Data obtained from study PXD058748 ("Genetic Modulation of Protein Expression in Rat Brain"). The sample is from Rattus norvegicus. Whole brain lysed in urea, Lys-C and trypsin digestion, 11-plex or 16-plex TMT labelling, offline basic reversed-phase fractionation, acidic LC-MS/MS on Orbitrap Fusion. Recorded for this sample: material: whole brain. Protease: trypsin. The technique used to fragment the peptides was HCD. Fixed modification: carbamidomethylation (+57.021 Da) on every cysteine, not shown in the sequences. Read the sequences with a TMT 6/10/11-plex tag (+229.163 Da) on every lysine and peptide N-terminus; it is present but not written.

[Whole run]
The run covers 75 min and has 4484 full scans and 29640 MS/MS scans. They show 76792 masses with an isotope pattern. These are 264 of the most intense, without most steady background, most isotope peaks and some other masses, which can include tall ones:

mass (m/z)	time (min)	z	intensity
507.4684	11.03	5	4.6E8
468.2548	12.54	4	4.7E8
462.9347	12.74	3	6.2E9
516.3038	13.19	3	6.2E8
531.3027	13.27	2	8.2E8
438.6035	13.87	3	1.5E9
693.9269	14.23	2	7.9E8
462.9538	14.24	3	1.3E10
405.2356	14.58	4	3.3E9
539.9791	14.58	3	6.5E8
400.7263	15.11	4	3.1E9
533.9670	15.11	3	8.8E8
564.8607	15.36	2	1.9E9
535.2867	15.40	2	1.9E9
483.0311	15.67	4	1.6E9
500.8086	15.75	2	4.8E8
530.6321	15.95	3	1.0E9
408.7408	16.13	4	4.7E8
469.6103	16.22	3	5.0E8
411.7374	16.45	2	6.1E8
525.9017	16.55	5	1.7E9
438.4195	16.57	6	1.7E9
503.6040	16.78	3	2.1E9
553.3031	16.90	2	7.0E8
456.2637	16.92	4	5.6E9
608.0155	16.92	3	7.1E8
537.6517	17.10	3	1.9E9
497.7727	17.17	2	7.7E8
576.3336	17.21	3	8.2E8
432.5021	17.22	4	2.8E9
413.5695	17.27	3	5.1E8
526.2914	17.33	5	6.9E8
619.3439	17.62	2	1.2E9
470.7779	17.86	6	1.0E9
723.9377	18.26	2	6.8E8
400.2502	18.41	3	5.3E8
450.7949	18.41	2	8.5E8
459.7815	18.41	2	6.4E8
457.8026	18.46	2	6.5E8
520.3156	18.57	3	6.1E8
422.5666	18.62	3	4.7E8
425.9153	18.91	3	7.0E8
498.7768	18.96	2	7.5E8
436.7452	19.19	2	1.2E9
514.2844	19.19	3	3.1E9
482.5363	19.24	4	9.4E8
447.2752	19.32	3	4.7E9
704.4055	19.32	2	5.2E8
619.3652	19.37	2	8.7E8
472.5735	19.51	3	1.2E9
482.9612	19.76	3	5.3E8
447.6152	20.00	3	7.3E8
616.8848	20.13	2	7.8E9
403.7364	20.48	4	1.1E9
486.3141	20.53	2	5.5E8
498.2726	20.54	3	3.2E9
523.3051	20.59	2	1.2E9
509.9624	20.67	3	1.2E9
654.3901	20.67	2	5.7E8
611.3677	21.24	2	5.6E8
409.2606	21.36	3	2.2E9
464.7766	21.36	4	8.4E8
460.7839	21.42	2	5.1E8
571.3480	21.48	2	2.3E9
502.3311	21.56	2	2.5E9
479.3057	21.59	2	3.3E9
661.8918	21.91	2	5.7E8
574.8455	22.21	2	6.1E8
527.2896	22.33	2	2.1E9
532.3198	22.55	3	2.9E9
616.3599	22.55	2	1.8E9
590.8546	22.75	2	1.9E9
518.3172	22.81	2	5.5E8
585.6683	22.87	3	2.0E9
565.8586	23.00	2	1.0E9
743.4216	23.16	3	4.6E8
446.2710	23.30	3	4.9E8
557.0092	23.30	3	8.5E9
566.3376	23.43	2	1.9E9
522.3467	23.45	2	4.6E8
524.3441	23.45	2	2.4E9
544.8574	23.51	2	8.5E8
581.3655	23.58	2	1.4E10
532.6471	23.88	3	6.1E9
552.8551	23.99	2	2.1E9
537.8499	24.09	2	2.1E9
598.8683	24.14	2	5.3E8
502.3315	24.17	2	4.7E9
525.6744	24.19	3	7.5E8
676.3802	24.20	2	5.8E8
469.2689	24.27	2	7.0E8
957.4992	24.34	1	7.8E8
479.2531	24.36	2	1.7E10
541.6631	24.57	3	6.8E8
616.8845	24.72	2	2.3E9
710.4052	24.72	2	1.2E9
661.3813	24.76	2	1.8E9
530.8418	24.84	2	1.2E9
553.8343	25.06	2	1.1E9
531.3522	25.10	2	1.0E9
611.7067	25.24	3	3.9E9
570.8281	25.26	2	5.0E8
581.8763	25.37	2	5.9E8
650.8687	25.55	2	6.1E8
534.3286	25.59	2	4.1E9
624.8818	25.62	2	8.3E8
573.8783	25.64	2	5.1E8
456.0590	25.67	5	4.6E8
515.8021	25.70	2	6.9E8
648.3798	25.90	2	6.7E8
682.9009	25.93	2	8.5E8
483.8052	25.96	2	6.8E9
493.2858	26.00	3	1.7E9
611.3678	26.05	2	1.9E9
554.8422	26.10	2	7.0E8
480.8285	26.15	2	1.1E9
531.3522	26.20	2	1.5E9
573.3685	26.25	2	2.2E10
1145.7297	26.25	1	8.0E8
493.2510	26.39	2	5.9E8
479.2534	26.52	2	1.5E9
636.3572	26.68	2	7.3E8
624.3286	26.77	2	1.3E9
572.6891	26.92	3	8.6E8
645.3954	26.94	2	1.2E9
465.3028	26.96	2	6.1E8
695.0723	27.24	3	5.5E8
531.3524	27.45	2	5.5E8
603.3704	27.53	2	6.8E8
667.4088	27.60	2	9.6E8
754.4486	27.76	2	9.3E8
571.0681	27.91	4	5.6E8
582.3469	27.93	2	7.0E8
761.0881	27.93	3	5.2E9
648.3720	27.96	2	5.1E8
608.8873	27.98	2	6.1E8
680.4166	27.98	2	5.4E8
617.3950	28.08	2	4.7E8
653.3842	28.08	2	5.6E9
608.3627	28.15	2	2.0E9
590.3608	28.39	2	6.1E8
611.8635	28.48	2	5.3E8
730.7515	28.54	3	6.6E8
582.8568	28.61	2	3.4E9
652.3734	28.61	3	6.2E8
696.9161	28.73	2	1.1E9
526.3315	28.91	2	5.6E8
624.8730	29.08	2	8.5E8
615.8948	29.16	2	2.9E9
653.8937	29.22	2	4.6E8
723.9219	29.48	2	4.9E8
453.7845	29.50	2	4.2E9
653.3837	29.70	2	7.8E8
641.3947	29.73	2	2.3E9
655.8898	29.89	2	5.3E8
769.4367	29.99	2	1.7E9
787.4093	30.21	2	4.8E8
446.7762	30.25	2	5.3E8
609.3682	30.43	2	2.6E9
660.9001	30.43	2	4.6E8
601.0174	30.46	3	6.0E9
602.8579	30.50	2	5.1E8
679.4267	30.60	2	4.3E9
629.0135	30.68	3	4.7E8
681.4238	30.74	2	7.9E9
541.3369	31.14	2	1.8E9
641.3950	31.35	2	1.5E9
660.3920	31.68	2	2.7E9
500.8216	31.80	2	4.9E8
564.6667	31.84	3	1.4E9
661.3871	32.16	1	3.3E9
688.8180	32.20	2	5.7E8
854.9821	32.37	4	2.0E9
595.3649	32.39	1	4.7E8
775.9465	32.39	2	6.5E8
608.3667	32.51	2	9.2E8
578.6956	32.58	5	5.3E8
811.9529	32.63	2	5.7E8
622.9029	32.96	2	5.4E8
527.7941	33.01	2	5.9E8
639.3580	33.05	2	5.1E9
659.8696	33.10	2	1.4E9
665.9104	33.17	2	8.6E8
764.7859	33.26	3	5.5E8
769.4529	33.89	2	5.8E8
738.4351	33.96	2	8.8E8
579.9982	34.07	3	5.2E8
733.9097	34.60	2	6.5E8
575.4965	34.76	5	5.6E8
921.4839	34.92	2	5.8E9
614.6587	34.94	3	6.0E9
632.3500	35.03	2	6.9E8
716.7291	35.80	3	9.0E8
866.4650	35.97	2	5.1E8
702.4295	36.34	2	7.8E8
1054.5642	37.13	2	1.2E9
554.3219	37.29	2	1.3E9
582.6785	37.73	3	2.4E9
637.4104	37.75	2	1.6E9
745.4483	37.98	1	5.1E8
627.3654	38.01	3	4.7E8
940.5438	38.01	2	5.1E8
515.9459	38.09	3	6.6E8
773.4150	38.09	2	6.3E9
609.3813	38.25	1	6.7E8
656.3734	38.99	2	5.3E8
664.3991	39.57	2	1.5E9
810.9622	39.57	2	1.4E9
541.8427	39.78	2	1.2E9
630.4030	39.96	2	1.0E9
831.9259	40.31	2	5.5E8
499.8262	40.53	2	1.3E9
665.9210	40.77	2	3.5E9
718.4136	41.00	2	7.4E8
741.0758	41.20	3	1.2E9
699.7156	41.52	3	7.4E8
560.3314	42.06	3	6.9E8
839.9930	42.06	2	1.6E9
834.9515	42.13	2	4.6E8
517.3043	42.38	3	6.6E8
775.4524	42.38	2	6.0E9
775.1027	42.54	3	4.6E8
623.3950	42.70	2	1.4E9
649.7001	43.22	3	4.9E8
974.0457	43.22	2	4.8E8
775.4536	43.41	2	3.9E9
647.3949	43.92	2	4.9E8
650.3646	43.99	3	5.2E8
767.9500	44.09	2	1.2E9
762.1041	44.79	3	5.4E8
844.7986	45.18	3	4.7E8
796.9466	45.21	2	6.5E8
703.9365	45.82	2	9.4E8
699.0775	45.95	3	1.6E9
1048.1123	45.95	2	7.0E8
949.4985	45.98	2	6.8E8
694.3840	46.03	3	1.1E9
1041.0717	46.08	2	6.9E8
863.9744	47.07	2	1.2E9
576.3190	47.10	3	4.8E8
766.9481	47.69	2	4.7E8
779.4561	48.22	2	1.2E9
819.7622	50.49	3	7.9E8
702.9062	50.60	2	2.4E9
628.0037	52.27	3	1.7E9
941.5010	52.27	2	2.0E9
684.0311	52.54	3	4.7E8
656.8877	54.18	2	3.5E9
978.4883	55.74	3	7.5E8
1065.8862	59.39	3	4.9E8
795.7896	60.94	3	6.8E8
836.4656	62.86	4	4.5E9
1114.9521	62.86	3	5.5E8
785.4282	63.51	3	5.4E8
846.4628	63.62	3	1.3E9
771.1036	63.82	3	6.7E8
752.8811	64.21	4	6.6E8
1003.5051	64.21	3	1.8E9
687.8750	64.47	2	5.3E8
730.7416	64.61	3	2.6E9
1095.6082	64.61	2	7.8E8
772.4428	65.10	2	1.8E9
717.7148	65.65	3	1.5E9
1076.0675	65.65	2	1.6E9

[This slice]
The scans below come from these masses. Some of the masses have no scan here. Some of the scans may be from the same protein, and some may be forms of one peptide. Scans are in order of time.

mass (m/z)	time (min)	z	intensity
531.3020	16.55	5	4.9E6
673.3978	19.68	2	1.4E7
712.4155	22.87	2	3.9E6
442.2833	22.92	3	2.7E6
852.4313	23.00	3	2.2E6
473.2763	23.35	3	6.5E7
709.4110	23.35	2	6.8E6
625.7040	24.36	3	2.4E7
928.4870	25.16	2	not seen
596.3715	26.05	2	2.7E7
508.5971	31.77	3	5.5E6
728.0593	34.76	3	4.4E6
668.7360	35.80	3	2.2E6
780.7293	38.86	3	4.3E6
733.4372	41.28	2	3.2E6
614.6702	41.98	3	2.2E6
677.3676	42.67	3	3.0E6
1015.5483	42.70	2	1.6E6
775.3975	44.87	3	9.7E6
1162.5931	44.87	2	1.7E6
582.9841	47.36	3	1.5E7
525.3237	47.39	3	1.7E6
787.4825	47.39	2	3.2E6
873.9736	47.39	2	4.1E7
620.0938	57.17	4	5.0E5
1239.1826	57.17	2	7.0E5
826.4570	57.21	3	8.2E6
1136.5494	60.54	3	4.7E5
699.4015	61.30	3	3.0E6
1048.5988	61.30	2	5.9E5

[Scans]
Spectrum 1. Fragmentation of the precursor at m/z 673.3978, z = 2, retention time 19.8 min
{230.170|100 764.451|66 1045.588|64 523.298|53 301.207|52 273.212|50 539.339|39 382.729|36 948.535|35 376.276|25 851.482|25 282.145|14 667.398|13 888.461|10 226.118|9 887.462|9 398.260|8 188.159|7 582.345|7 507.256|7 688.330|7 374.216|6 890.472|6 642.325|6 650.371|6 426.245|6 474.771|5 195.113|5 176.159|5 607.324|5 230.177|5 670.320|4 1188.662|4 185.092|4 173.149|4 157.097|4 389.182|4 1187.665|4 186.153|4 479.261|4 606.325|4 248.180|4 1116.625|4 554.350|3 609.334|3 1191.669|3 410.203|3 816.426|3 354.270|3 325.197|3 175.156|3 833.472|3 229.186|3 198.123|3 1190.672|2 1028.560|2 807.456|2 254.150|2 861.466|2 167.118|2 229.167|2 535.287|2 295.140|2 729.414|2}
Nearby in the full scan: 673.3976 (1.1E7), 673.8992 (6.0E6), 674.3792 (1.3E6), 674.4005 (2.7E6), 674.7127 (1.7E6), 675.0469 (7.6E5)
Peptide: APPSPQYK (prob. 0.99)
Source protein: gamma-glutamylcyclotransferase (Ggct, D3ZPV8)
Fragment annotation: y1 at 376.276; y2 at 539.339; y3 at 667.398; y4 at 764.451; y4^2+ at 382.729; y5 at 851.482; y5^2+ at 426.245; y6 at 948.535; y6^2+ at 474.771; y7 at 1045.588; y7^2+ at 523.298; b1 at 301.207; b2 at 398.260; b4 at 582.345; b6 at 807.456; y3-NH3 at 650.371; y4-NH3^2+ at 374.216; y5-H2O at 833.472; y7-NH3 at 1028.560; a1 at 273.212; a4 at 554.350; internal-PS-CO at 157.097; internal-PP-CO at 167.118; internal-PS at 185.092; internal-PP at 195.113; internal-PQ-CO at 198.123; internal-PQ at 226.118; internal-PPS at 282.145; internal-PQY at 389.182; internal-PSPQ at 410.203; internal-PPSPQ at 507.256; internal-PPSPQY at 670.320; cleaved tag at 230.170

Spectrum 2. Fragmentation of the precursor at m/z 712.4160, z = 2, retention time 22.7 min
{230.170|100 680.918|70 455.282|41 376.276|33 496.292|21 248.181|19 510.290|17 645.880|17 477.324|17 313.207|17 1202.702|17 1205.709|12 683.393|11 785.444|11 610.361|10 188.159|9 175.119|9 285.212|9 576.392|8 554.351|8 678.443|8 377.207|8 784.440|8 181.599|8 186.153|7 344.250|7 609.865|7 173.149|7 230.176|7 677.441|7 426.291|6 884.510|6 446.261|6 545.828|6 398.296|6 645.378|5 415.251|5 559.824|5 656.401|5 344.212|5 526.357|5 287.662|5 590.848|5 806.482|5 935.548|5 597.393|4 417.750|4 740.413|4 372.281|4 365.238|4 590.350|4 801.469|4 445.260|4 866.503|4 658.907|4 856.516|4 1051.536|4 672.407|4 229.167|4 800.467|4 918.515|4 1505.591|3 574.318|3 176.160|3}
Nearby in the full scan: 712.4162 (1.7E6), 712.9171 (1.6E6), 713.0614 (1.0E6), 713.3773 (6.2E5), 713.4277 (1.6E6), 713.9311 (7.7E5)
Peptide: M[+15.9949]LQETVTK (prob. 0.90)
Source protein: GRIP and coiled-coil domain-containing protein 2 (Gcc2, D3ZZL9)
Fragment annotation: y1 at 376.276; y2 at 477.324; y3 at 576.392; y4 at 677.441; y5 at 806.482; b1 at 377.207; b2-CH4SO at 426.291; b3-CH4SO at 554.351; b4-CH4SO at 683.393; b5-CH4SO at 784.440; a3 at 590.350; cleaved tag at 230.170

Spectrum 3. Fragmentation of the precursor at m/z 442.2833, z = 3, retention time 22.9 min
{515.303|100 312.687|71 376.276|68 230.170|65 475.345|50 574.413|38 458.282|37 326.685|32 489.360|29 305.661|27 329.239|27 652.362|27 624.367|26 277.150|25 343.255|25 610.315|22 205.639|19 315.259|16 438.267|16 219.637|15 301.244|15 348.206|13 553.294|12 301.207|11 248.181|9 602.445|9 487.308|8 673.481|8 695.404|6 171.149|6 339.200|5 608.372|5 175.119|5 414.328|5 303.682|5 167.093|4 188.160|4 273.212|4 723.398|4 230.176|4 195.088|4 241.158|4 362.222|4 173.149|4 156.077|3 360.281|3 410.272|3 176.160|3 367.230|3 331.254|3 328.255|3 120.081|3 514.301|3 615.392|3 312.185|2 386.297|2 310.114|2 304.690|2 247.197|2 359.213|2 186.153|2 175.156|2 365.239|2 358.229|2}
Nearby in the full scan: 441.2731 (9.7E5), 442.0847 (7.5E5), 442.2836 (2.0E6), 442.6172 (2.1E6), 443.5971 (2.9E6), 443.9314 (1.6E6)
Peptide: AHDGIILK (prob. 0.99)
Source protein: Intraflagellar transport protein 80 homolog (Ift80, Q66HB3)
Fragment annotation: y1 at 376.276; y2 at 489.360; y3 at 602.445; b1 at 301.207; b2 at 438.267; b2^2+ at 219.637; b3 at 553.294; b3^2+ at 277.150; b4 at 610.315; b4^2+ at 305.661; b5 at 723.398; a1 at 273.212; a2 at 410.272; a5 at 695.404; internal-HDG at 310.114; cleaved tag at 230.170

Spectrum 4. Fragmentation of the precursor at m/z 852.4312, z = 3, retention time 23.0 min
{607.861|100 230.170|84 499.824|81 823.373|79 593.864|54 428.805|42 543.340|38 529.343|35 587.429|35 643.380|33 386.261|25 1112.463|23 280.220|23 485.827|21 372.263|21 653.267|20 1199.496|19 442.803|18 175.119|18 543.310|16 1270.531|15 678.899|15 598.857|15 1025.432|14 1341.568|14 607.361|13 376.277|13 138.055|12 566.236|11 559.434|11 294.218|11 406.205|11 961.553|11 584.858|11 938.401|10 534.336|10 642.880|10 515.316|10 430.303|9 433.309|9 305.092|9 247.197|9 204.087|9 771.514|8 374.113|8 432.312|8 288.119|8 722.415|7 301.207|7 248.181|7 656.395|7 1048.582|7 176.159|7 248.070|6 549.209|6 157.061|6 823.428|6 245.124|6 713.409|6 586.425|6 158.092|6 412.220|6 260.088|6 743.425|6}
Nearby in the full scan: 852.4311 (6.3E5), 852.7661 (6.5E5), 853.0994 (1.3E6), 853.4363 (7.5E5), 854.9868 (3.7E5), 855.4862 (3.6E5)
Peptide: KPSLNSEAASSSDGLSCGSSR (prob. 0.99)
Source protein: Inactive tyrosine-protein kinase PRAG1 (Prag1, D3ZMK9)
Fragment annotation: y1 at 175.119; y4 at 406.205; y5 at 566.236; y6 at 653.267; y8 at 823.373; y9 at 938.401; y10 at 1025.432; y11 at 1112.463; y12 at 1199.496; y13 at 1270.531; y14 at 1341.568; b1 at 587.429; b1^2+ at 294.218; b3 at 771.514; b3^2+ at 386.261; b4^2+ at 442.803; b5^2+ at 499.824; b6^2+ at 543.340; b7^2+ at 607.861; b8^2+ at 643.380; b9^2+ at 678.899; b10^2+ at 722.415; y1-NH3 at 158.092; y2-NH3 at 245.124; y5-NH3 at 549.209; b6-H2O^2+ at 534.336; b7-H2O^2+ at 598.857; b10-H2O^2+ at 713.409; a1 at 559.434; internal-SC at 248.070; internal-SDG at 260.088; internal-SEA at 288.119; internal-SCG at 305.092; internal-PSLN at 412.220; cleaved tag at 230.170

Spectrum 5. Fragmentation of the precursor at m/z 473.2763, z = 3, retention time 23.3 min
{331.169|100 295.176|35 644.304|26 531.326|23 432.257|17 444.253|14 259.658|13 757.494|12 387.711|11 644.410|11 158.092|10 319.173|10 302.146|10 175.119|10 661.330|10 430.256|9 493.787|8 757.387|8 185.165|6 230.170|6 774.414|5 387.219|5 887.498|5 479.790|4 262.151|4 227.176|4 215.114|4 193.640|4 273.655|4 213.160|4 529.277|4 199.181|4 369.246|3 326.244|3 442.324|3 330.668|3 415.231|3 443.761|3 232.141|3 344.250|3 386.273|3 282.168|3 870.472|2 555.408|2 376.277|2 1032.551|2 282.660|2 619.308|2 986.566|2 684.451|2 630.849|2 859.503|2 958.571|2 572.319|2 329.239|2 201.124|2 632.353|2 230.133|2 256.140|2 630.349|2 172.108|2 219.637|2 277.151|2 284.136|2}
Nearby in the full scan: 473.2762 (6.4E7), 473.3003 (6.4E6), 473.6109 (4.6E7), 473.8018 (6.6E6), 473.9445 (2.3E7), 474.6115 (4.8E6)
Peptide: RCDIIVISGR (prob. 0.99)
Source protein: Vigilin (Hdlbp, Q9Z1A6)
Fragment annotation: y1 at 175.119; y2 at 232.141; y3 at 319.173; y4 at 432.257; y5 at 531.326; y6 at 644.410; y7 at 757.494; y9 at 1032.551; b1 at 386.273; b1^2+ at 193.640; b2^2+ at 273.655; b3 at 661.330; b3^2+ at 331.169; b4 at 774.414; b4^2+ at 387.711; b5 at 887.498; b5^2+ at 444.253; b6 at 986.566; b6^2+ at 493.787; y1-NH3 at 158.092; y2-NH3 at 215.114; y3-NH3 at 302.146; y4-NH3 at 415.231; b2-NH3 at 529.277; b3-NH3 at 644.304; b4-NH3 at 757.387; b5-NH3 at 870.472; a5 at 859.503; a6 at 958.571; internal-IV-CO at 185.165; internal-II-CO at 199.181; internal-IS at 201.124; internal-IV at 213.160; internal-II at 227.176; internal-IIV at 326.244; cleaved tag at 230.170

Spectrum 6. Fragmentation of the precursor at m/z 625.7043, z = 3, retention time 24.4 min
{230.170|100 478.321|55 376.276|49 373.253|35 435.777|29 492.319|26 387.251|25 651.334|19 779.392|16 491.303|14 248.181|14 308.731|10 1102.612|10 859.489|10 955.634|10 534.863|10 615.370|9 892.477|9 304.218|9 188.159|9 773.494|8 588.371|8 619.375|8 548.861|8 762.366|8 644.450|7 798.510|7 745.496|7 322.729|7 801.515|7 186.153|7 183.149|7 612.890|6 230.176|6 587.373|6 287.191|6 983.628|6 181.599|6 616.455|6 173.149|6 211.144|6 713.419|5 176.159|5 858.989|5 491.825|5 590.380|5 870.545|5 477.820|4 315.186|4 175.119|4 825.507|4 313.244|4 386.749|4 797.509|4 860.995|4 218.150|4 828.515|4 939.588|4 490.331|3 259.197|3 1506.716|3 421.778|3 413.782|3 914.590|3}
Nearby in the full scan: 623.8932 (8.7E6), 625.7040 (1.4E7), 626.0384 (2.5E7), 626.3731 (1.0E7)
Peptide: GKEPLLQCDK (prob. 0.99)
Source protein: Voltage-dependent calcium channel subunit alpha-2/delta-3 (Cacna2d3, Q8CFG5)
Fragment annotation: y1 at 376.276; y2 at 491.303; y3 at 651.334; y4 at 779.392; y5 at 892.477; y7 at 1102.612; b1 at 287.191; b2 at 644.450; b2^2+ at 322.729; b3 at 773.494; b3^2+ at 387.251; b4 at 870.545; b4^2+ at 435.777; b5 at 983.628; b5^2+ at 492.319; b6^2+ at 548.861; b7^2+ at 612.890; y4-NH3 at 762.366; a1 at 259.197; a2 at 616.455; a3 at 745.496; a5 at 955.634; cleaved tag at 230.170

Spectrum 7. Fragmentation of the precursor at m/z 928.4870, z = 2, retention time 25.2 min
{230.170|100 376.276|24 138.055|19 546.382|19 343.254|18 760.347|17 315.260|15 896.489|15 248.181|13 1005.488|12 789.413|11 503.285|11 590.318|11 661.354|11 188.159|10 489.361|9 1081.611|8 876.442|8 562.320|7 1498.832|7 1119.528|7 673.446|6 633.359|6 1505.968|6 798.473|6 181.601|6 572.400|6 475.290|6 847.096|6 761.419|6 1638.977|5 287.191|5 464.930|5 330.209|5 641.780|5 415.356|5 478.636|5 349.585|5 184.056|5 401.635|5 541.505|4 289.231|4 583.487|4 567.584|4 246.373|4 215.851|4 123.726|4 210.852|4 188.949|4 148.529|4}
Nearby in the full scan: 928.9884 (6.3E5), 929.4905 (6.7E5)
Peptide: LCSAQSENTM[+15.9949]LK (prob. 0.99)
Source protein: GRIP and coiled-coil domain-containing protein 2 (Gcc2, D3ZZL9)
Fragment annotation: y1 at 376.276; y2 at 489.361; b1 at 343.254; b2 at 503.285; b3 at 590.318; b4 at 661.354; b5 at 789.413; b6 at 876.442; b7 at 1005.488; b8 at 1119.528; y3-CH4SO at 572.400; y4-CH4SO at 673.446; a1 at 315.260; a2 at 475.290; a3 at 562.320; a4 at 633.359; a5 at 761.419; prec-CH4SO^2+ at 896.489; cleaved tag at 230.170

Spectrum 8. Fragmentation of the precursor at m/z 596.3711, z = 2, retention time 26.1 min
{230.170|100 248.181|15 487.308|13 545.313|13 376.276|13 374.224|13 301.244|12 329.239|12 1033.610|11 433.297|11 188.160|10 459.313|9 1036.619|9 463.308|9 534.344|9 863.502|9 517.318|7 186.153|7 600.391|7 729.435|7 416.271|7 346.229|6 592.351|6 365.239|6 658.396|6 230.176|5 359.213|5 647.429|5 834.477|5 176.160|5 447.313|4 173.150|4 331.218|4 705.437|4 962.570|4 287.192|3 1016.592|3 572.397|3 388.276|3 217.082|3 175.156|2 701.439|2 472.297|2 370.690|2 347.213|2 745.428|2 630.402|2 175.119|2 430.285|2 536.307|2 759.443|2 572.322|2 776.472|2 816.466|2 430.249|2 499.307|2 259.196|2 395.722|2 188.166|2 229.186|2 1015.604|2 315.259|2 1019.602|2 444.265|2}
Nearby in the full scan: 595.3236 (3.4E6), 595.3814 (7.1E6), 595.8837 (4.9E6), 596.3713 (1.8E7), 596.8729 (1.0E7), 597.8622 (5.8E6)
Peptide: VSELTGK (prob. 0.98)
Source protein: GRIP and coiled-coil domain-containing protein 2 (Gcc2, D3ZZL9) (or a close relative)
Fragment annotation: y1 at 376.276; y2 at 433.297; y3 at 534.344; y4 at 647.429; y5 at 776.472; y6 at 863.502; b1 at 329.239; b2 at 416.271; b3 at 545.313; b4 at 658.396; b5 at 759.443; b6 at 816.466; y4-NH3 at 630.402; a1 at 301.244; a2 at 388.276; a3 at 517.318; cleaved tag at 230.170

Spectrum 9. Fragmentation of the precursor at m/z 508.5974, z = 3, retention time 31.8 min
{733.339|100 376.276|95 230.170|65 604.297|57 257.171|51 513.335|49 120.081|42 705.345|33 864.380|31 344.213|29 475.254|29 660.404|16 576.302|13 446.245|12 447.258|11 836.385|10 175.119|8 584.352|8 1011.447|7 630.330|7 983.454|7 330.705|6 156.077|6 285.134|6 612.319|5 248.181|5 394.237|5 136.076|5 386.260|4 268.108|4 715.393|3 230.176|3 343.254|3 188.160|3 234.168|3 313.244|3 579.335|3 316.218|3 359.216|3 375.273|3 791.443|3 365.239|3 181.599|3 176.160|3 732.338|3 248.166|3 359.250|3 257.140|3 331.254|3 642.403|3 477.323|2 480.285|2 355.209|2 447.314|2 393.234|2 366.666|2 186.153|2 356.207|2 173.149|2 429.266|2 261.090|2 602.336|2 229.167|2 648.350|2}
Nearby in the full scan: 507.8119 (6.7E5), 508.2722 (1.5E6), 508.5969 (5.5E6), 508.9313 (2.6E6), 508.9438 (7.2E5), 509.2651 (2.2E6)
Peptide: NMEEMFHK (prob. 0.99)
Source protein: Voltage-dependent calcium channel subunit alpha-2/delta-3 (Cacna2d3, Q8CFG5)
Fragment annotation: y1 at 376.276; y2 at 513.335; y2^2+ at 257.171; y3 at 660.404; y3^2+ at 330.705; y4 at 791.443; b1 at 344.213; b2 at 475.254; b3 at 604.297; b4 at 733.339; b5 at 864.380; b6 at 1011.447; y1-NH3 at 359.250; a1 at 316.218; a2 at 447.258; a3 at 576.302; a4 at 705.345; a5 at 836.385; a6 at 983.454; internal-FH-CO at 257.140; internal-ME at 261.090; internal-FH at 285.134; immonium F at 120.081; cleaved tag at 230.170

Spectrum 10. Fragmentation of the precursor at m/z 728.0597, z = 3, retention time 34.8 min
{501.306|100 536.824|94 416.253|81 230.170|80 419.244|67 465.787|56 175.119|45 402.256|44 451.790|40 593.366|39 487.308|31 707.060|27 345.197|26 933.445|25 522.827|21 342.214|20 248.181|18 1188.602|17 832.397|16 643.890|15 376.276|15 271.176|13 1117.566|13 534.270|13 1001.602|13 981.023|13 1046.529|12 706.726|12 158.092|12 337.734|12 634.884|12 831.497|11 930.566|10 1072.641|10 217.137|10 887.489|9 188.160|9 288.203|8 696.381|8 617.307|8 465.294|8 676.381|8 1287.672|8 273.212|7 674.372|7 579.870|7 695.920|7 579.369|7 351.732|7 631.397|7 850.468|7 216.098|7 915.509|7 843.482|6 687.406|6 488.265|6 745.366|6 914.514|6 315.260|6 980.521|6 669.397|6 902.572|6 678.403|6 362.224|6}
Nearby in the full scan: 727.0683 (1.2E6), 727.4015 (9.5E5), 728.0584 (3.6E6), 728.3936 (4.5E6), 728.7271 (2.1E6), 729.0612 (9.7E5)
Peptide: DKEVAALTSQM[+15.9949]DMLR (prob. 0.99)
Source protein: CAP-Gly domain-containing linker protein 2 (Clip2, O55156)
Fragment annotation: y1 at 175.119; y2 at 288.203; y3 at 419.244; y4 at 534.270; b1 at 345.197; b2^2+ at 351.732; b3 at 831.497; b3^2+ at 416.253; b4 at 930.566; b4^2+ at 465.787; b5 at 1001.602; b5^2+ at 501.306; b6 at 1072.641; b6^2+ at 536.824; b7^2+ at 593.366; b8^2+ at 643.890; b9^2+ at 687.406; y1-NH3 at 158.092; y2-NH3 at 271.176; y5-CH4SO at 617.307; y6-CH4SO at 745.366; y7-CH4SO at 832.397; y8-CH4SO at 933.445; y9-CH4SO at 1046.529; y10-CH4SO at 1117.566; y11-CH4SO at 1188.602; y12-CH4SO at 1287.672; b8-H2O^2+ at 634.884; b9-H2O^2+ at 678.403; a4 at 902.572; prec-CH4SO^3+ at 706.726; internal-SQ at 216.098; internal-KE at 487.308; cleaved tag at 230.170; prec-CH4SO^3+ isotope at 707.060

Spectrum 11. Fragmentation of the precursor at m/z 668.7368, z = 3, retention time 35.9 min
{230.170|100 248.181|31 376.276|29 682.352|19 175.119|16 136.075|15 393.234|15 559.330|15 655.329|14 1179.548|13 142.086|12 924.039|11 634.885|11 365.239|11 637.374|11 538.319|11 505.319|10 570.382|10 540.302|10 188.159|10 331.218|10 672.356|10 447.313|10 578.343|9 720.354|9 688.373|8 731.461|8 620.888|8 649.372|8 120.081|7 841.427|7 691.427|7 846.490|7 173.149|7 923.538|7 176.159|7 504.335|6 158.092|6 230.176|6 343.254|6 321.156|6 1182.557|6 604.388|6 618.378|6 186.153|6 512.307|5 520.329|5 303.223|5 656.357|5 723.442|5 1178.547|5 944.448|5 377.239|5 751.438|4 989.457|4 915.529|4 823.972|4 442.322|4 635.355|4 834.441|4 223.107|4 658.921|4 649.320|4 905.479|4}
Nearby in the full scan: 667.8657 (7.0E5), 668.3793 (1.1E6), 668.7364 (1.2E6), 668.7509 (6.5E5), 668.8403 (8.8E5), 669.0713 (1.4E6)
Peptide: TIDELKDLNQK (prob. 0.99)
Source protein: Kinesin family member 5A (Kif5a, A0A0G2K0Q2)
Fragment annotation: y1 at 376.276; y2 at 504.335; y3 at 618.378; y4 at 731.461; y5 at 846.490; y7^2+ at 658.921; y8^2+ at 723.442; b1 at 331.218; b3 at 559.330; b4 at 688.373; b7^2+ at 637.374; a1 at 303.223; cleaved tag at 230.170

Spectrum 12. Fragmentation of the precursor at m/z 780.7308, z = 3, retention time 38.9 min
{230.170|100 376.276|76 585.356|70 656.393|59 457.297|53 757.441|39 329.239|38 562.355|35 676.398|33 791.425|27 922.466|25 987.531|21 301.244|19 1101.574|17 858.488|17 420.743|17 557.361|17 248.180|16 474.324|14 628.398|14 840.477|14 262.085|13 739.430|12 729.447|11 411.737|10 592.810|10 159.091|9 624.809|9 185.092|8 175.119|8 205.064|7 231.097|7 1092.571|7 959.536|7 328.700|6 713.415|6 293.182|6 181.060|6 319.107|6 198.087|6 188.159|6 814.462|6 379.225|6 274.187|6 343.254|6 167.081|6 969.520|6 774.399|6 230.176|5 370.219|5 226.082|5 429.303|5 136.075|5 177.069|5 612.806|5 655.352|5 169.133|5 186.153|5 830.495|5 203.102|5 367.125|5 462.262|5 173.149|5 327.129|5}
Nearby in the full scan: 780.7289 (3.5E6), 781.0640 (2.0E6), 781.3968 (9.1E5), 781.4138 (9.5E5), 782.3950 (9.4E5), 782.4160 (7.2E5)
Peptide: VQQATTENM[+15.9949]GLMDNWK (prob. 0.99)
Source protein: CAP-Gly domain-containing linker protein 2 (Clip2, O55156)
Fragment annotation: y1 at 376.276; y2 at 562.355; y3 at 676.398; y4 at 791.425; y5 at 922.466; y7 at 1092.571; b1 at 329.239; b2 at 457.297; b3 at 585.356; b4 at 656.393; b5 at 757.441; b6 at 858.488; b7 at 987.531; b8 at 1101.574; y4-NH3 at 774.399; b5-H2O at 739.430; b6-H2O at 840.477; b7-H2O at 969.520; a1 at 301.244; a2 at 429.303; a3 at 557.361; a4 at 628.398; a5 at 729.447; a6 at 830.495; a7 at 959.536; internal-M[+15.9949]G-CO at 177.069; internal-TT-H2O at 185.092; internal-TT at 203.102; internal-M[+15.9949]G at 205.064; internal-TE at 231.097; internal-NM[+15.9949] at 262.085; internal-NM[+15.9949]G at 319.107; immonium W at 159.091; cleaved tag at 230.170

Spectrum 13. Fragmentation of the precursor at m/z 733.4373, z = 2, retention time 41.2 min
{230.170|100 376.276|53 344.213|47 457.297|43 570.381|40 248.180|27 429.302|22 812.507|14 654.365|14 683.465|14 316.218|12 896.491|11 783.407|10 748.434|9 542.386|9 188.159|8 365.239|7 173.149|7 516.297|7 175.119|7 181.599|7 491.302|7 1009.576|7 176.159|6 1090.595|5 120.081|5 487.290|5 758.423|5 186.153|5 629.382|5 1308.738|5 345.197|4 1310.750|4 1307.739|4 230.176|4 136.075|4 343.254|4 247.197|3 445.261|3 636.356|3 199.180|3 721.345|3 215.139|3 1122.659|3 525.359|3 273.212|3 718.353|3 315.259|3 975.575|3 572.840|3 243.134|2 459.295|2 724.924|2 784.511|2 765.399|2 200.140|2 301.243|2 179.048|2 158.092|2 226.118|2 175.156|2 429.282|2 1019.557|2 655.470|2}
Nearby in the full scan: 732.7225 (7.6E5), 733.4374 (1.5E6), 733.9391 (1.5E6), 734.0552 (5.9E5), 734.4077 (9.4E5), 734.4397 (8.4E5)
Peptide: NLLLEYDK (prob. 0.99)
Source protein: GRIP and coiled-coil domain-containing protein 2 (Gcc2, D3ZZL9)
Fragment annotation: y1 at 376.276; y2 at 491.302; y3 at 654.365; y4 at 783.407; y5 at 896.491; y6 at 1009.576; y7 at 1122.659; b1 at 344.213; b2 at 457.297; b3 at 570.381; b4 at 683.465; b5 at 812.507; b6 at 975.575; b7 at 1090.595; y3-H2O at 636.356; y4-H2O at 765.399; a1 at 316.218; a2 at 429.302; a3 at 542.386; a4 at 655.470; a5 at 784.511; prec-NH3^2+ at 724.924; internal-LE-CO at 215.139; internal-LE at 243.134; immonium Y at 136.075; cleaved tag at 230.170

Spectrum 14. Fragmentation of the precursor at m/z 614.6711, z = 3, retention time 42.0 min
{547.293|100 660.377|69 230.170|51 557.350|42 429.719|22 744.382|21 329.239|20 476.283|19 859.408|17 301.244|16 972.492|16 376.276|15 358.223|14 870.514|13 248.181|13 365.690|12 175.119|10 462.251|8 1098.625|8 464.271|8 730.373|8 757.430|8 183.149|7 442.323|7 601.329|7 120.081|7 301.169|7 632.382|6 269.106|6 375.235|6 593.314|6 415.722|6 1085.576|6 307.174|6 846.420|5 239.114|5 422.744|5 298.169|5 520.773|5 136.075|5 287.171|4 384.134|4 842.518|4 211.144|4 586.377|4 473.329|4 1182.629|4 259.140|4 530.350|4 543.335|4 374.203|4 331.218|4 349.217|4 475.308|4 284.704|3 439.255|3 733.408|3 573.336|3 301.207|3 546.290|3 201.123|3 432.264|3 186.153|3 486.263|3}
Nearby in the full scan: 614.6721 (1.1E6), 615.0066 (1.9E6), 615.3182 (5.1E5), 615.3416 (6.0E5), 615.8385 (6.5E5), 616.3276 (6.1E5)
Peptide: TTDLPLLDMHTVTR (prob. 0.99)
Source protein: GRIP and coiled-coil domain-containing protein 2 (Gcc2, D3ZZL9)
Fragment annotation: y1 at 175.119; y3 at 375.235; y4 at 476.283; y5^2+ at 307.174; y6 at 744.382; y7 at 859.408; y8 at 972.492; y9 at 1085.576; y10 at 1182.629; b1 at 331.218; b2 at 432.264; b3 at 547.293; b4 at 660.377; b5 at 757.430; b6 at 870.514; b8 at 1098.625; y2-NH3 at 259.140; y5-H2O^2+ at 298.169; a4 at 632.382; a6 at 842.518; internal-LP-CO at 183.149; internal-TV at 201.123; internal-LP at 211.144; internal-HT at 239.114; internal-MH at 269.106; internal-DMH at 384.134; internal-DLPL at 439.255; cleaved tag at 230.170

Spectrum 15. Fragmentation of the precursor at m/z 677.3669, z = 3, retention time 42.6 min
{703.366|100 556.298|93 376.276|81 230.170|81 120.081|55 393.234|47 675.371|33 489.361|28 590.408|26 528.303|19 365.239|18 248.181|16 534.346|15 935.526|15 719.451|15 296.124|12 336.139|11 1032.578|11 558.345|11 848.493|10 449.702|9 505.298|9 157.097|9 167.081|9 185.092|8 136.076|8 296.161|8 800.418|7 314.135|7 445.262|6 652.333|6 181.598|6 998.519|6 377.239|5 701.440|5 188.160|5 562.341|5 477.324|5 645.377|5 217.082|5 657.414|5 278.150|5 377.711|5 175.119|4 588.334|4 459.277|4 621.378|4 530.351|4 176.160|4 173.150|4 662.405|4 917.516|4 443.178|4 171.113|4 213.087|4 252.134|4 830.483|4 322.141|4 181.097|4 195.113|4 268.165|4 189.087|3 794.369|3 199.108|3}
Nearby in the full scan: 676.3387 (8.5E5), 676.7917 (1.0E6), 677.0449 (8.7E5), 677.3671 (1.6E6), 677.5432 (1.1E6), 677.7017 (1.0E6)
Peptide: YYFPPTPSEETLK (prob. 0.99)
Source protein: MAP7 domain-containing protein 2 (Map7d2, D4A4L4)
Fragment annotation: y1 at 376.276; y2 at 489.361; y3 at 590.408; y4 at 719.451; y5 at 848.493; y6 at 935.526; y7 at 1032.578; b1 at 393.234; b2 at 556.298; b3 at 703.366; b4 at 800.418; b6 at 998.519; y4-H2O at 701.440; y5-H2O at 830.483; y6-H2O at 917.516; a1 at 365.239; a2 at 528.303; a3 at 675.371; internal-PS-CO at 157.097; internal-PS-H2O at 167.081; internal-PT-CO at 171.113; internal-PT-H2O at 181.097; internal-PS at 185.092; internal-SE-CO at 189.087; internal-PP at 195.113; internal-PT at 199.108; internal-SE at 217.082; internal-PPT-H2O at 278.150; internal-PSE-H2O at 296.124; internal-PPT at 296.161; internal-PSE at 314.135; internal-PSEE at 443.178; immonium F at 120.081; immonium Y at 136.076; cleaved tag at 230.170

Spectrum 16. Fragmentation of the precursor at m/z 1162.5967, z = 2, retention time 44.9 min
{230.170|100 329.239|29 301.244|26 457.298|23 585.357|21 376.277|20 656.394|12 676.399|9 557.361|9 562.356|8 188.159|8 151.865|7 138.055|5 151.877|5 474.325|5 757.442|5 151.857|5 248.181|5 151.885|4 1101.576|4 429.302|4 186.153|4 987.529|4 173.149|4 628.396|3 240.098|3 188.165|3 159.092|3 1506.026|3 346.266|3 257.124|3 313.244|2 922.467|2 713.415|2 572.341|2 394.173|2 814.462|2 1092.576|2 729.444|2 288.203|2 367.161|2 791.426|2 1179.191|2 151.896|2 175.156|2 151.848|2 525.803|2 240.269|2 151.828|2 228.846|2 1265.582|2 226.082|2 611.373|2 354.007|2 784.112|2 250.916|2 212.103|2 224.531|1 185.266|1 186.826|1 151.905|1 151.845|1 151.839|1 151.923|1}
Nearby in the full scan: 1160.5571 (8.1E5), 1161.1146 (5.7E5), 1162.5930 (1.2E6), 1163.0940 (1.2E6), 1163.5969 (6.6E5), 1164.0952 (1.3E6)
Compared with scan 12, this peptide measures about 15.99 Da lighter. Shared peaks include that scan's b7, b8, y1, y2, y3, y4, y5 and y7.
Peptide: VQQATTENMGLMDNWK (prob. 0.99)
Source protein: CAP-Gly domain-containing linker protein 2 (Clip2, O55156)
Fragment annotation: y1 at 376.277; y2 at 562.356; y3 at 676.399; y4 at 791.426; y5 at 922.467; y7 at 1092.576; b1 at 329.239; b2 at 457.298; b3 at 585.357; b4 at 656.394; b5 at 757.442; b7 at 987.529; b8 at 1101.576; a1 at 301.244; a2 at 429.302; a3 at 557.361; a4 at 628.396; a5 at 729.444; internal-QQ at 257.124; immonium W at 159.092; cleaved tag at 230.170

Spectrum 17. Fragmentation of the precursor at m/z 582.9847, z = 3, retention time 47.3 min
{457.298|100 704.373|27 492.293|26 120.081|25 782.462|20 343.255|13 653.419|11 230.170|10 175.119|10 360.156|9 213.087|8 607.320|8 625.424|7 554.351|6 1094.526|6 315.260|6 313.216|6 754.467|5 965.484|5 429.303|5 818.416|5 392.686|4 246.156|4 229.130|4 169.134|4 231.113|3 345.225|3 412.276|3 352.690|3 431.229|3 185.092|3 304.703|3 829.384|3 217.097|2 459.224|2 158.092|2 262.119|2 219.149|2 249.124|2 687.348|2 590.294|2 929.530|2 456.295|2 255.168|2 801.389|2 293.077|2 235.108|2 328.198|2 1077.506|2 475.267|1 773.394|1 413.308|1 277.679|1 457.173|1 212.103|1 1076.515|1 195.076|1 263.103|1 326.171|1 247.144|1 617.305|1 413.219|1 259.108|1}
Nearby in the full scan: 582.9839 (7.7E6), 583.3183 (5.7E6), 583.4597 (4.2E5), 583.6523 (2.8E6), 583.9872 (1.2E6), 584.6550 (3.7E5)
Peptide: INPVEFNPDFVAR (prob. 0.99)
Source protein: Multifunctional methyltransferase subunit TRM112-like protein (Trmt112, B2RYS9)
Fragment annotation: y1 at 175.119; y2 at 246.156; y3 at 345.225; y4 at 492.293; y5 at 607.320; y6 at 704.373; y6^2+ at 352.690; y7 at 818.416; y8 at 965.484; y9 at 1094.526; b1 at 343.255; b2 at 457.298; b3 at 554.351; b4 at 653.419; b5 at 782.462; b6 at 929.530; y1-NH3 at 158.092; y2-NH3 at 229.130; y3-NH3 at 328.198; y4-NH3 at 475.267; y5-NH3 at 590.294; y6-NH3 at 687.348; y7-NH3 at 801.389; y9-H2O at 1076.515; y9-NH3 at 1077.506; a1 at 315.260; a2 at 429.303; a4 at 625.424; a5 at 754.467; internal-PD-CO at 185.092; internal-NP at 212.103; internal-PD at 213.087; internal-FV-CO at 219.149; internal-DF-CO at 235.108; internal-FV at 247.144; internal-FN at 262.119; internal-DF at 263.103; internal-PVE at 326.171; internal-PDF at 360.156; internal-PDFV at 459.224; immonium F at 120.081; cleaved tag at 230.170

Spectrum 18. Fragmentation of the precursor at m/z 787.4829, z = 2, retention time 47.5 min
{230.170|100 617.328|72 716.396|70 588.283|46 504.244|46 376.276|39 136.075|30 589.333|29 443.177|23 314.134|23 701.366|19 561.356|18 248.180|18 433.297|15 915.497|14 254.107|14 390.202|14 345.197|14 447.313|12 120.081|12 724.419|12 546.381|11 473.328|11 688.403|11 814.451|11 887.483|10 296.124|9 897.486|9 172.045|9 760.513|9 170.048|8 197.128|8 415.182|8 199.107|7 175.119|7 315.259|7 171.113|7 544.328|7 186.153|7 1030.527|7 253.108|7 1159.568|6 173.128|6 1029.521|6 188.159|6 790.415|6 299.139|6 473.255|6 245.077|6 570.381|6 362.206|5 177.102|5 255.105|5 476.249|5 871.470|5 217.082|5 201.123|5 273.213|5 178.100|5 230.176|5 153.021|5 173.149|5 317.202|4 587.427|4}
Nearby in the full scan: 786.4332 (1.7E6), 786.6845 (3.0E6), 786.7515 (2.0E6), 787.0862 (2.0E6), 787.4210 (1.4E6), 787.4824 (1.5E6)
Peptide: DQDLITIIGK (prob. 0.99)
Source protein: Vigilin (Hdlbp, Q9Z1A6)
Fragment annotation: y1 at 376.276; y2 at 433.297; y3 at 546.381; y5 at 760.513; b1 at 345.197; b2 at 473.255; b3 at 588.283; b4 at 701.366; b5 at 814.451; b6 at 915.497; b6-H2O at 897.486; a1 at 317.202; cleaved tag at 230.170

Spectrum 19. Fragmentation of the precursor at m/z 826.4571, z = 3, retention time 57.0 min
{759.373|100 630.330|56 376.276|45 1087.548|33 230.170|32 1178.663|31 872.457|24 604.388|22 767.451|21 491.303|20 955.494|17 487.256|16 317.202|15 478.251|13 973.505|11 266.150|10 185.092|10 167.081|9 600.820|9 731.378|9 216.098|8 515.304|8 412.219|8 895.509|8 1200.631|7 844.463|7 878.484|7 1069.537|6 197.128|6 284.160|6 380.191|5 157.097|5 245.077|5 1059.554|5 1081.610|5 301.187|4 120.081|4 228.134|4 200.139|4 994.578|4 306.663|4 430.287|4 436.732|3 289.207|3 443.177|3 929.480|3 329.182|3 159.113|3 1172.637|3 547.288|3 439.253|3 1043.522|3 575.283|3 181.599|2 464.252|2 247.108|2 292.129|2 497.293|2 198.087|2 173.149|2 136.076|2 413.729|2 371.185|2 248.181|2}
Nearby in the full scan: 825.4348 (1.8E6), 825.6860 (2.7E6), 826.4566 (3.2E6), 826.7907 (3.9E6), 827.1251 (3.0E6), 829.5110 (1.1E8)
Peptide: SPTDEITNLVPSVQYLDK (prob. 0.99)
Source protein: Adenylate cyclase type 9 (Adcy9, M0R5U4)
Fragment annotation: y1 at 376.276; y2 at 491.303; y3 at 604.388; y4 at 767.451; y5 at 895.509; y6 at 994.578; y7 at 1081.610; y8 at 1178.663; b1 at 317.202; b3 at 515.304; b4 at 630.330; b5 at 759.373; b6 at 872.457; b7 at 973.505; b8 at 1087.548; b9 at 1200.631; y5-NH3 at 878.484; y5-H2O^2+ at 439.253; b3-H2O at 497.293; b7-H2O at 955.494; b8-H2O at 1069.537; a1 at 289.207; a5 at 731.378; a6 at 844.463; a8 at 1059.554; a9 at 1172.637; internal-PS-CO at 157.097; internal-PS-H2O at 167.081; internal-PS at 185.092; internal-VP at 197.128; internal-TN-H2O at 198.087; internal-NL-CO at 200.139; internal-TN at 216.098; internal-NL at 228.134; internal-DE at 245.077; internal-VPS-H2O at 266.150; internal-VPS at 284.160; internal-QY at 292.129; internal-ITN at 329.182; internal-PSVQ at 412.219; internal-PTDE at 443.177; internal-PSVQY at 575.283; immonium Y at 136.076; cleaved tag at 230.170

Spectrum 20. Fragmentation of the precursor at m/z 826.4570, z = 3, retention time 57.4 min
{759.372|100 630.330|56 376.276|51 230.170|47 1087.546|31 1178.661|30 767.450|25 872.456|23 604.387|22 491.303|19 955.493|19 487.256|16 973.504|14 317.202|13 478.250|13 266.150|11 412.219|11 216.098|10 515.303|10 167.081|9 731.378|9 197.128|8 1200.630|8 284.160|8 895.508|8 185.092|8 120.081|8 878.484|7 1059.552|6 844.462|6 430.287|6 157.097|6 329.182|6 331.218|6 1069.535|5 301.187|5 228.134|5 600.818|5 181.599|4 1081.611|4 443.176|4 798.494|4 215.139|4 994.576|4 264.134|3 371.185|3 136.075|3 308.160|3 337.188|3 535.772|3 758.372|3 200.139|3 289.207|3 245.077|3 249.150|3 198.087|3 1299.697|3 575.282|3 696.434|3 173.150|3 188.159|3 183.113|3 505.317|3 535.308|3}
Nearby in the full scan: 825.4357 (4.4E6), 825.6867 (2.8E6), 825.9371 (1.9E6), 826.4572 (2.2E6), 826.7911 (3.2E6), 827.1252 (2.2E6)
The same precursor as scan 19 and at about the same time. The peaks in common include scan 19's y1, y2, y3, y4, y5, y6, y7 and y8.
Peptide: SPTDEITNLVPSVQYLDK (prob. 0.99)
Source protein: Adenylate cyclase type 9 (Adcy9, M0R5U4)
Fragment annotation: y1 at 376.276; y2 at 491.303; y3 at 604.387; y4 at 767.450; y5 at 895.508; y6 at 994.576; y7 at 1081.611; y8 at 1178.661; b1 at 317.202; b3 at 515.303; b4 at 630.330; b5 at 759.372; b6 at 872.456; b7 at 973.504; b8 at 1087.546; b9 at 1200.630; b10 at 1299.697; y5-NH3 at 878.484; b7-H2O at 955.493; b8-H2O at 1069.535; a1 at 289.207; a5 at 731.378; a6 at 844.462; a8 at 1059.552; internal-PS-CO at 157.097; internal-PS-H2O at 167.081; internal-PS at 185.092; internal-VP at 197.128; internal-TN-H2O at 198.087; internal-NL-CO at 200.139; internal-IT at 215.139; internal-TN at 216.098; internal-NL at 228.134; internal-DE at 245.077; internal-VPS-H2O at 266.150; internal-VPS at 284.160; internal-ITN at 329.182; internal-PSVQ at 412.219; internal-PTDE at 443.176; internal-PSVQY at 575.282; immonium Y at 136.075; cleaved tag at 230.170

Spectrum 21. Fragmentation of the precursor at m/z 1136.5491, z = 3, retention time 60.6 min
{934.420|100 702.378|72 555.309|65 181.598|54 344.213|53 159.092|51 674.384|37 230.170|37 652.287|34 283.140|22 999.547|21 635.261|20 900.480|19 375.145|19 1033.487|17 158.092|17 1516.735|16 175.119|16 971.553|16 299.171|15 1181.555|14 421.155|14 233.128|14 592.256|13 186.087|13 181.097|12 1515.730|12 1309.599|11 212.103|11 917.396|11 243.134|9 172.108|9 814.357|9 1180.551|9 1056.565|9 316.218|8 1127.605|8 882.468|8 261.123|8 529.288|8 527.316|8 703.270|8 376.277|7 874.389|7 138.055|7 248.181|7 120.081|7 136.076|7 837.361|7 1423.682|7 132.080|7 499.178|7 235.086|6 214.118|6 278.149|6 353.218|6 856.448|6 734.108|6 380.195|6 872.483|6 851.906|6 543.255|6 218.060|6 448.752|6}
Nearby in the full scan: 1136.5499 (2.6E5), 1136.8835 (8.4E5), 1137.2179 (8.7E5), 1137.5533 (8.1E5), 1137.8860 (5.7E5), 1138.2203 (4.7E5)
Peptide: NPNFPTVGAGSEDWVNAIEFVPGQPYCGR (prob. 0.99)
Source protein: RING-type E3 ubiquitin transferase (Mkrn1, A0A0G2QC40)
Fragment annotation: y1 at 175.119; y5 at 652.287; y7 at 837.361; y8 at 934.420; y9 at 1033.487; y10 at 1180.551; y11 at 1309.599; b1 at 344.213; b3 at 555.309; b4 at 702.378; b6 at 900.480; b7 at 999.547; b8 at 1056.565; b9 at 1127.605; b13 at 1515.730; y1-NH3 at 158.092; y3-NH3 at 375.145; y5-NH3 at 635.261; y8-NH3 at 917.396; b6-H2O at 882.468; a1 at 316.218; a3 at 527.316; a4 at 674.384; a6 at 872.483; a7 at 971.553; internal-NA at 186.087; internal-PN at 212.103; internal-VN at 214.118; internal-CG at 218.060; internal-PY-CO at 233.128; internal-IE at 243.134; internal-PY at 261.123; internal-PGQ at 283.140; internal-NAI at 299.171; internal-PGQP at 380.195; internal-PYC at 421.155; internal-PGQPY at 543.255; immonium F at 120.081; immonium Y at 136.076; immonium W at 159.092; cleaved tag at 230.170; b13 isotope at 1516.735

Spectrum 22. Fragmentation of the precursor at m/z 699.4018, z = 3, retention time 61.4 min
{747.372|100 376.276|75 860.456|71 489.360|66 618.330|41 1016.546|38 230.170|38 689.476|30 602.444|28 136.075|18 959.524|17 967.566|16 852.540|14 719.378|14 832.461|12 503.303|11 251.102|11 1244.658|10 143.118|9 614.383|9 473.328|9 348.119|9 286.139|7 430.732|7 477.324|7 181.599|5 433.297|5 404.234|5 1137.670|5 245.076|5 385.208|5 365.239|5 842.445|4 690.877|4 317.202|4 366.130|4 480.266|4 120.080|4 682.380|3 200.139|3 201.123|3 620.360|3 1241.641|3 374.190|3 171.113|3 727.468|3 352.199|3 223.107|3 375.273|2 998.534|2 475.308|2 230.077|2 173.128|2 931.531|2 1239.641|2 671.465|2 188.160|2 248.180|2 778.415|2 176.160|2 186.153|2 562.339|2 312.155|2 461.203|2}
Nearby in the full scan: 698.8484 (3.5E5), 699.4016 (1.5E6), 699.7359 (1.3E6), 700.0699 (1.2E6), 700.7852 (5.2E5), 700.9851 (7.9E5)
Peptide: SSVDELVGIDYSLLK (prob. 0.99)
Source protein: Phospholipid transfer protein (Pltp, E9PSP1)
Fragment annotation: y1 at 376.276; y2 at 489.360; y3 at 602.444; y4 at 689.476; y5 at 852.540; y6 at 967.566; y8 at 1137.670; b1 at 317.202; b2 at 404.234; b3 at 503.303; b4 at 618.330; b5 at 747.372; b6 at 860.456; b7 at 959.524; b8 at 1016.546; b10 at 1244.658; y4-H2O at 671.465; b6-H2O at 842.445; b8-H2O at 998.534; a3 at 475.308; a5 at 719.378; a6 at 832.461; a7 at 931.531; internal-GI-CO at 143.118; internal-GI at 171.113; internal-SL-CO at 173.128; internal-SL at 201.123; internal-YS-CO at 223.107; internal-DE at 245.076; internal-YS at 251.102; internal-GID at 286.139; internal-DYS-H2O at 348.119; internal-DYS at 366.130; internal-VGID at 385.208; immonium Y at 136.075; cleaved tag at 230.170

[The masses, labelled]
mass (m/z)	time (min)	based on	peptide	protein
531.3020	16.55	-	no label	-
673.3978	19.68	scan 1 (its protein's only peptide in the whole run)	APPSPQYK	Ggct (rests on one peptide)
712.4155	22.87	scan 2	M[+15.9949]LQETVTK	Gcc2
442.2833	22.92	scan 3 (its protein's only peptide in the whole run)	AHDGIILK	Ift80 (rests on one peptide)
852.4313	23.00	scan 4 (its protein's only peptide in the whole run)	KPSLNSEAASSSDGLSCGSSR	Prag1 (rests on one peptide)
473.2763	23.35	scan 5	RCDIIVISGR	Hdlbp
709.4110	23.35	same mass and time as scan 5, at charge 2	RCDIIVISGR	Hdlbp
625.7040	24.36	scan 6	GKEPLLQCDK	Cacna2d3
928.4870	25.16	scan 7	LCSAQSENTM[+15.9949]LK	Gcc2
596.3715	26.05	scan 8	VSELTGK	Gcc2 (or a close relative)
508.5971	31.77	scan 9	NMEEMFHK	Cacna2d3
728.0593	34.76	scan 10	DKEVAALTSQM[+15.9949]DMLR	Clip2
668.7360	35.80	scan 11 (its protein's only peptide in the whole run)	TIDELKDLNQK	Kif5a (rests on one peptide)
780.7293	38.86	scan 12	VQQATTENM[+15.9949]GLMDNWK	Clip2
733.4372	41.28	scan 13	NLLLEYDK	Gcc2
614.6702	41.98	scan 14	TTDLPLLDMHTVTR	Gcc2
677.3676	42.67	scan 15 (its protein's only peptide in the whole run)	YYFPPTPSEETLK	Map7d2 (rests on one peptide)
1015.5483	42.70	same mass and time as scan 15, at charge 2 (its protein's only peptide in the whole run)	YYFPPTPSEETLK	Map7d2 (rests on one peptide)
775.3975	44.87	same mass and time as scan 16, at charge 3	VQQATTENMGLMDNWK	Clip2
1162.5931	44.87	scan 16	VQQATTENMGLMDNWK	Clip2
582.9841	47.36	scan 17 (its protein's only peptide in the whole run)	INPVEFNPDFVAR	Trmt112 (rests on one peptide)
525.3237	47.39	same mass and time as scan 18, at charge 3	DQDLITIIGK	Hdlbp
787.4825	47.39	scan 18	DQDLITIIGK	Hdlbp
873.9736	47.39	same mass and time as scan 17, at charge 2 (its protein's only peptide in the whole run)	INPVEFNPDFVAR	Trmt112 (rests on one peptide)
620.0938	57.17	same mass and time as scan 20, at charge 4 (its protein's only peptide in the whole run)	SPTDEITNLVPSVQYLDK	Adcy9 (rests on one peptide)
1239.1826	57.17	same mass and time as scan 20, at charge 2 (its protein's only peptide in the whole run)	SPTDEITNLVPSVQYLDK	Adcy9 (rests on one peptide)
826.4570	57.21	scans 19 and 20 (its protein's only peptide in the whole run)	SPTDEITNLVPSVQYLDK	Adcy9 (rests on one peptide)
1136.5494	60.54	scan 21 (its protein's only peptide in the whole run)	NPNFPTVGAGSEDWVNAIEFVPGQPYCGR	Mkrn1 (rests on one peptide)
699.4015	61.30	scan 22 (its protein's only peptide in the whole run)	SSVDELVGIDYSLLK	Pltp (rests on one peptide)
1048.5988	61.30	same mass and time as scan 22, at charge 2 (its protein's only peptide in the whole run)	SSVDELVGIDYSLLK	Pltp (rests on one peptide)

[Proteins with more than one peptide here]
- Scans 2, 7, 8, 13 and 14: 5 peptides of GRIP and coiled-coil domain-containing protein 2 (Gcc2, D3ZZL9). These scans cover residues 639-645, 1012-1019, 1387-1394, 1402-1413 and 1490-1503 of its 1679 residues. 1 of the peptides could also come from a close relative.
- Scans 5 and 18: 2 peptides of Vigilin (Hdlbp, Q9Z1A6). These scans cover residues 770-779 and 947-956 of its 1268 residues.
- Scans 6 and 9: 2 peptides of Voltage-dependent calcium channel subunit alpha-2/delta-3 (Cacna2d3, Q8CFG5). These scans cover residues 94-101 and 673-682 of its 1085 residues.
- Scans 10, 12 and 16: 2 peptides of CAP-Gly domain-containing linker protein 2 (Clip2, O55156). These scans cover residues 600-615 and 836-850 of its 1046 residues.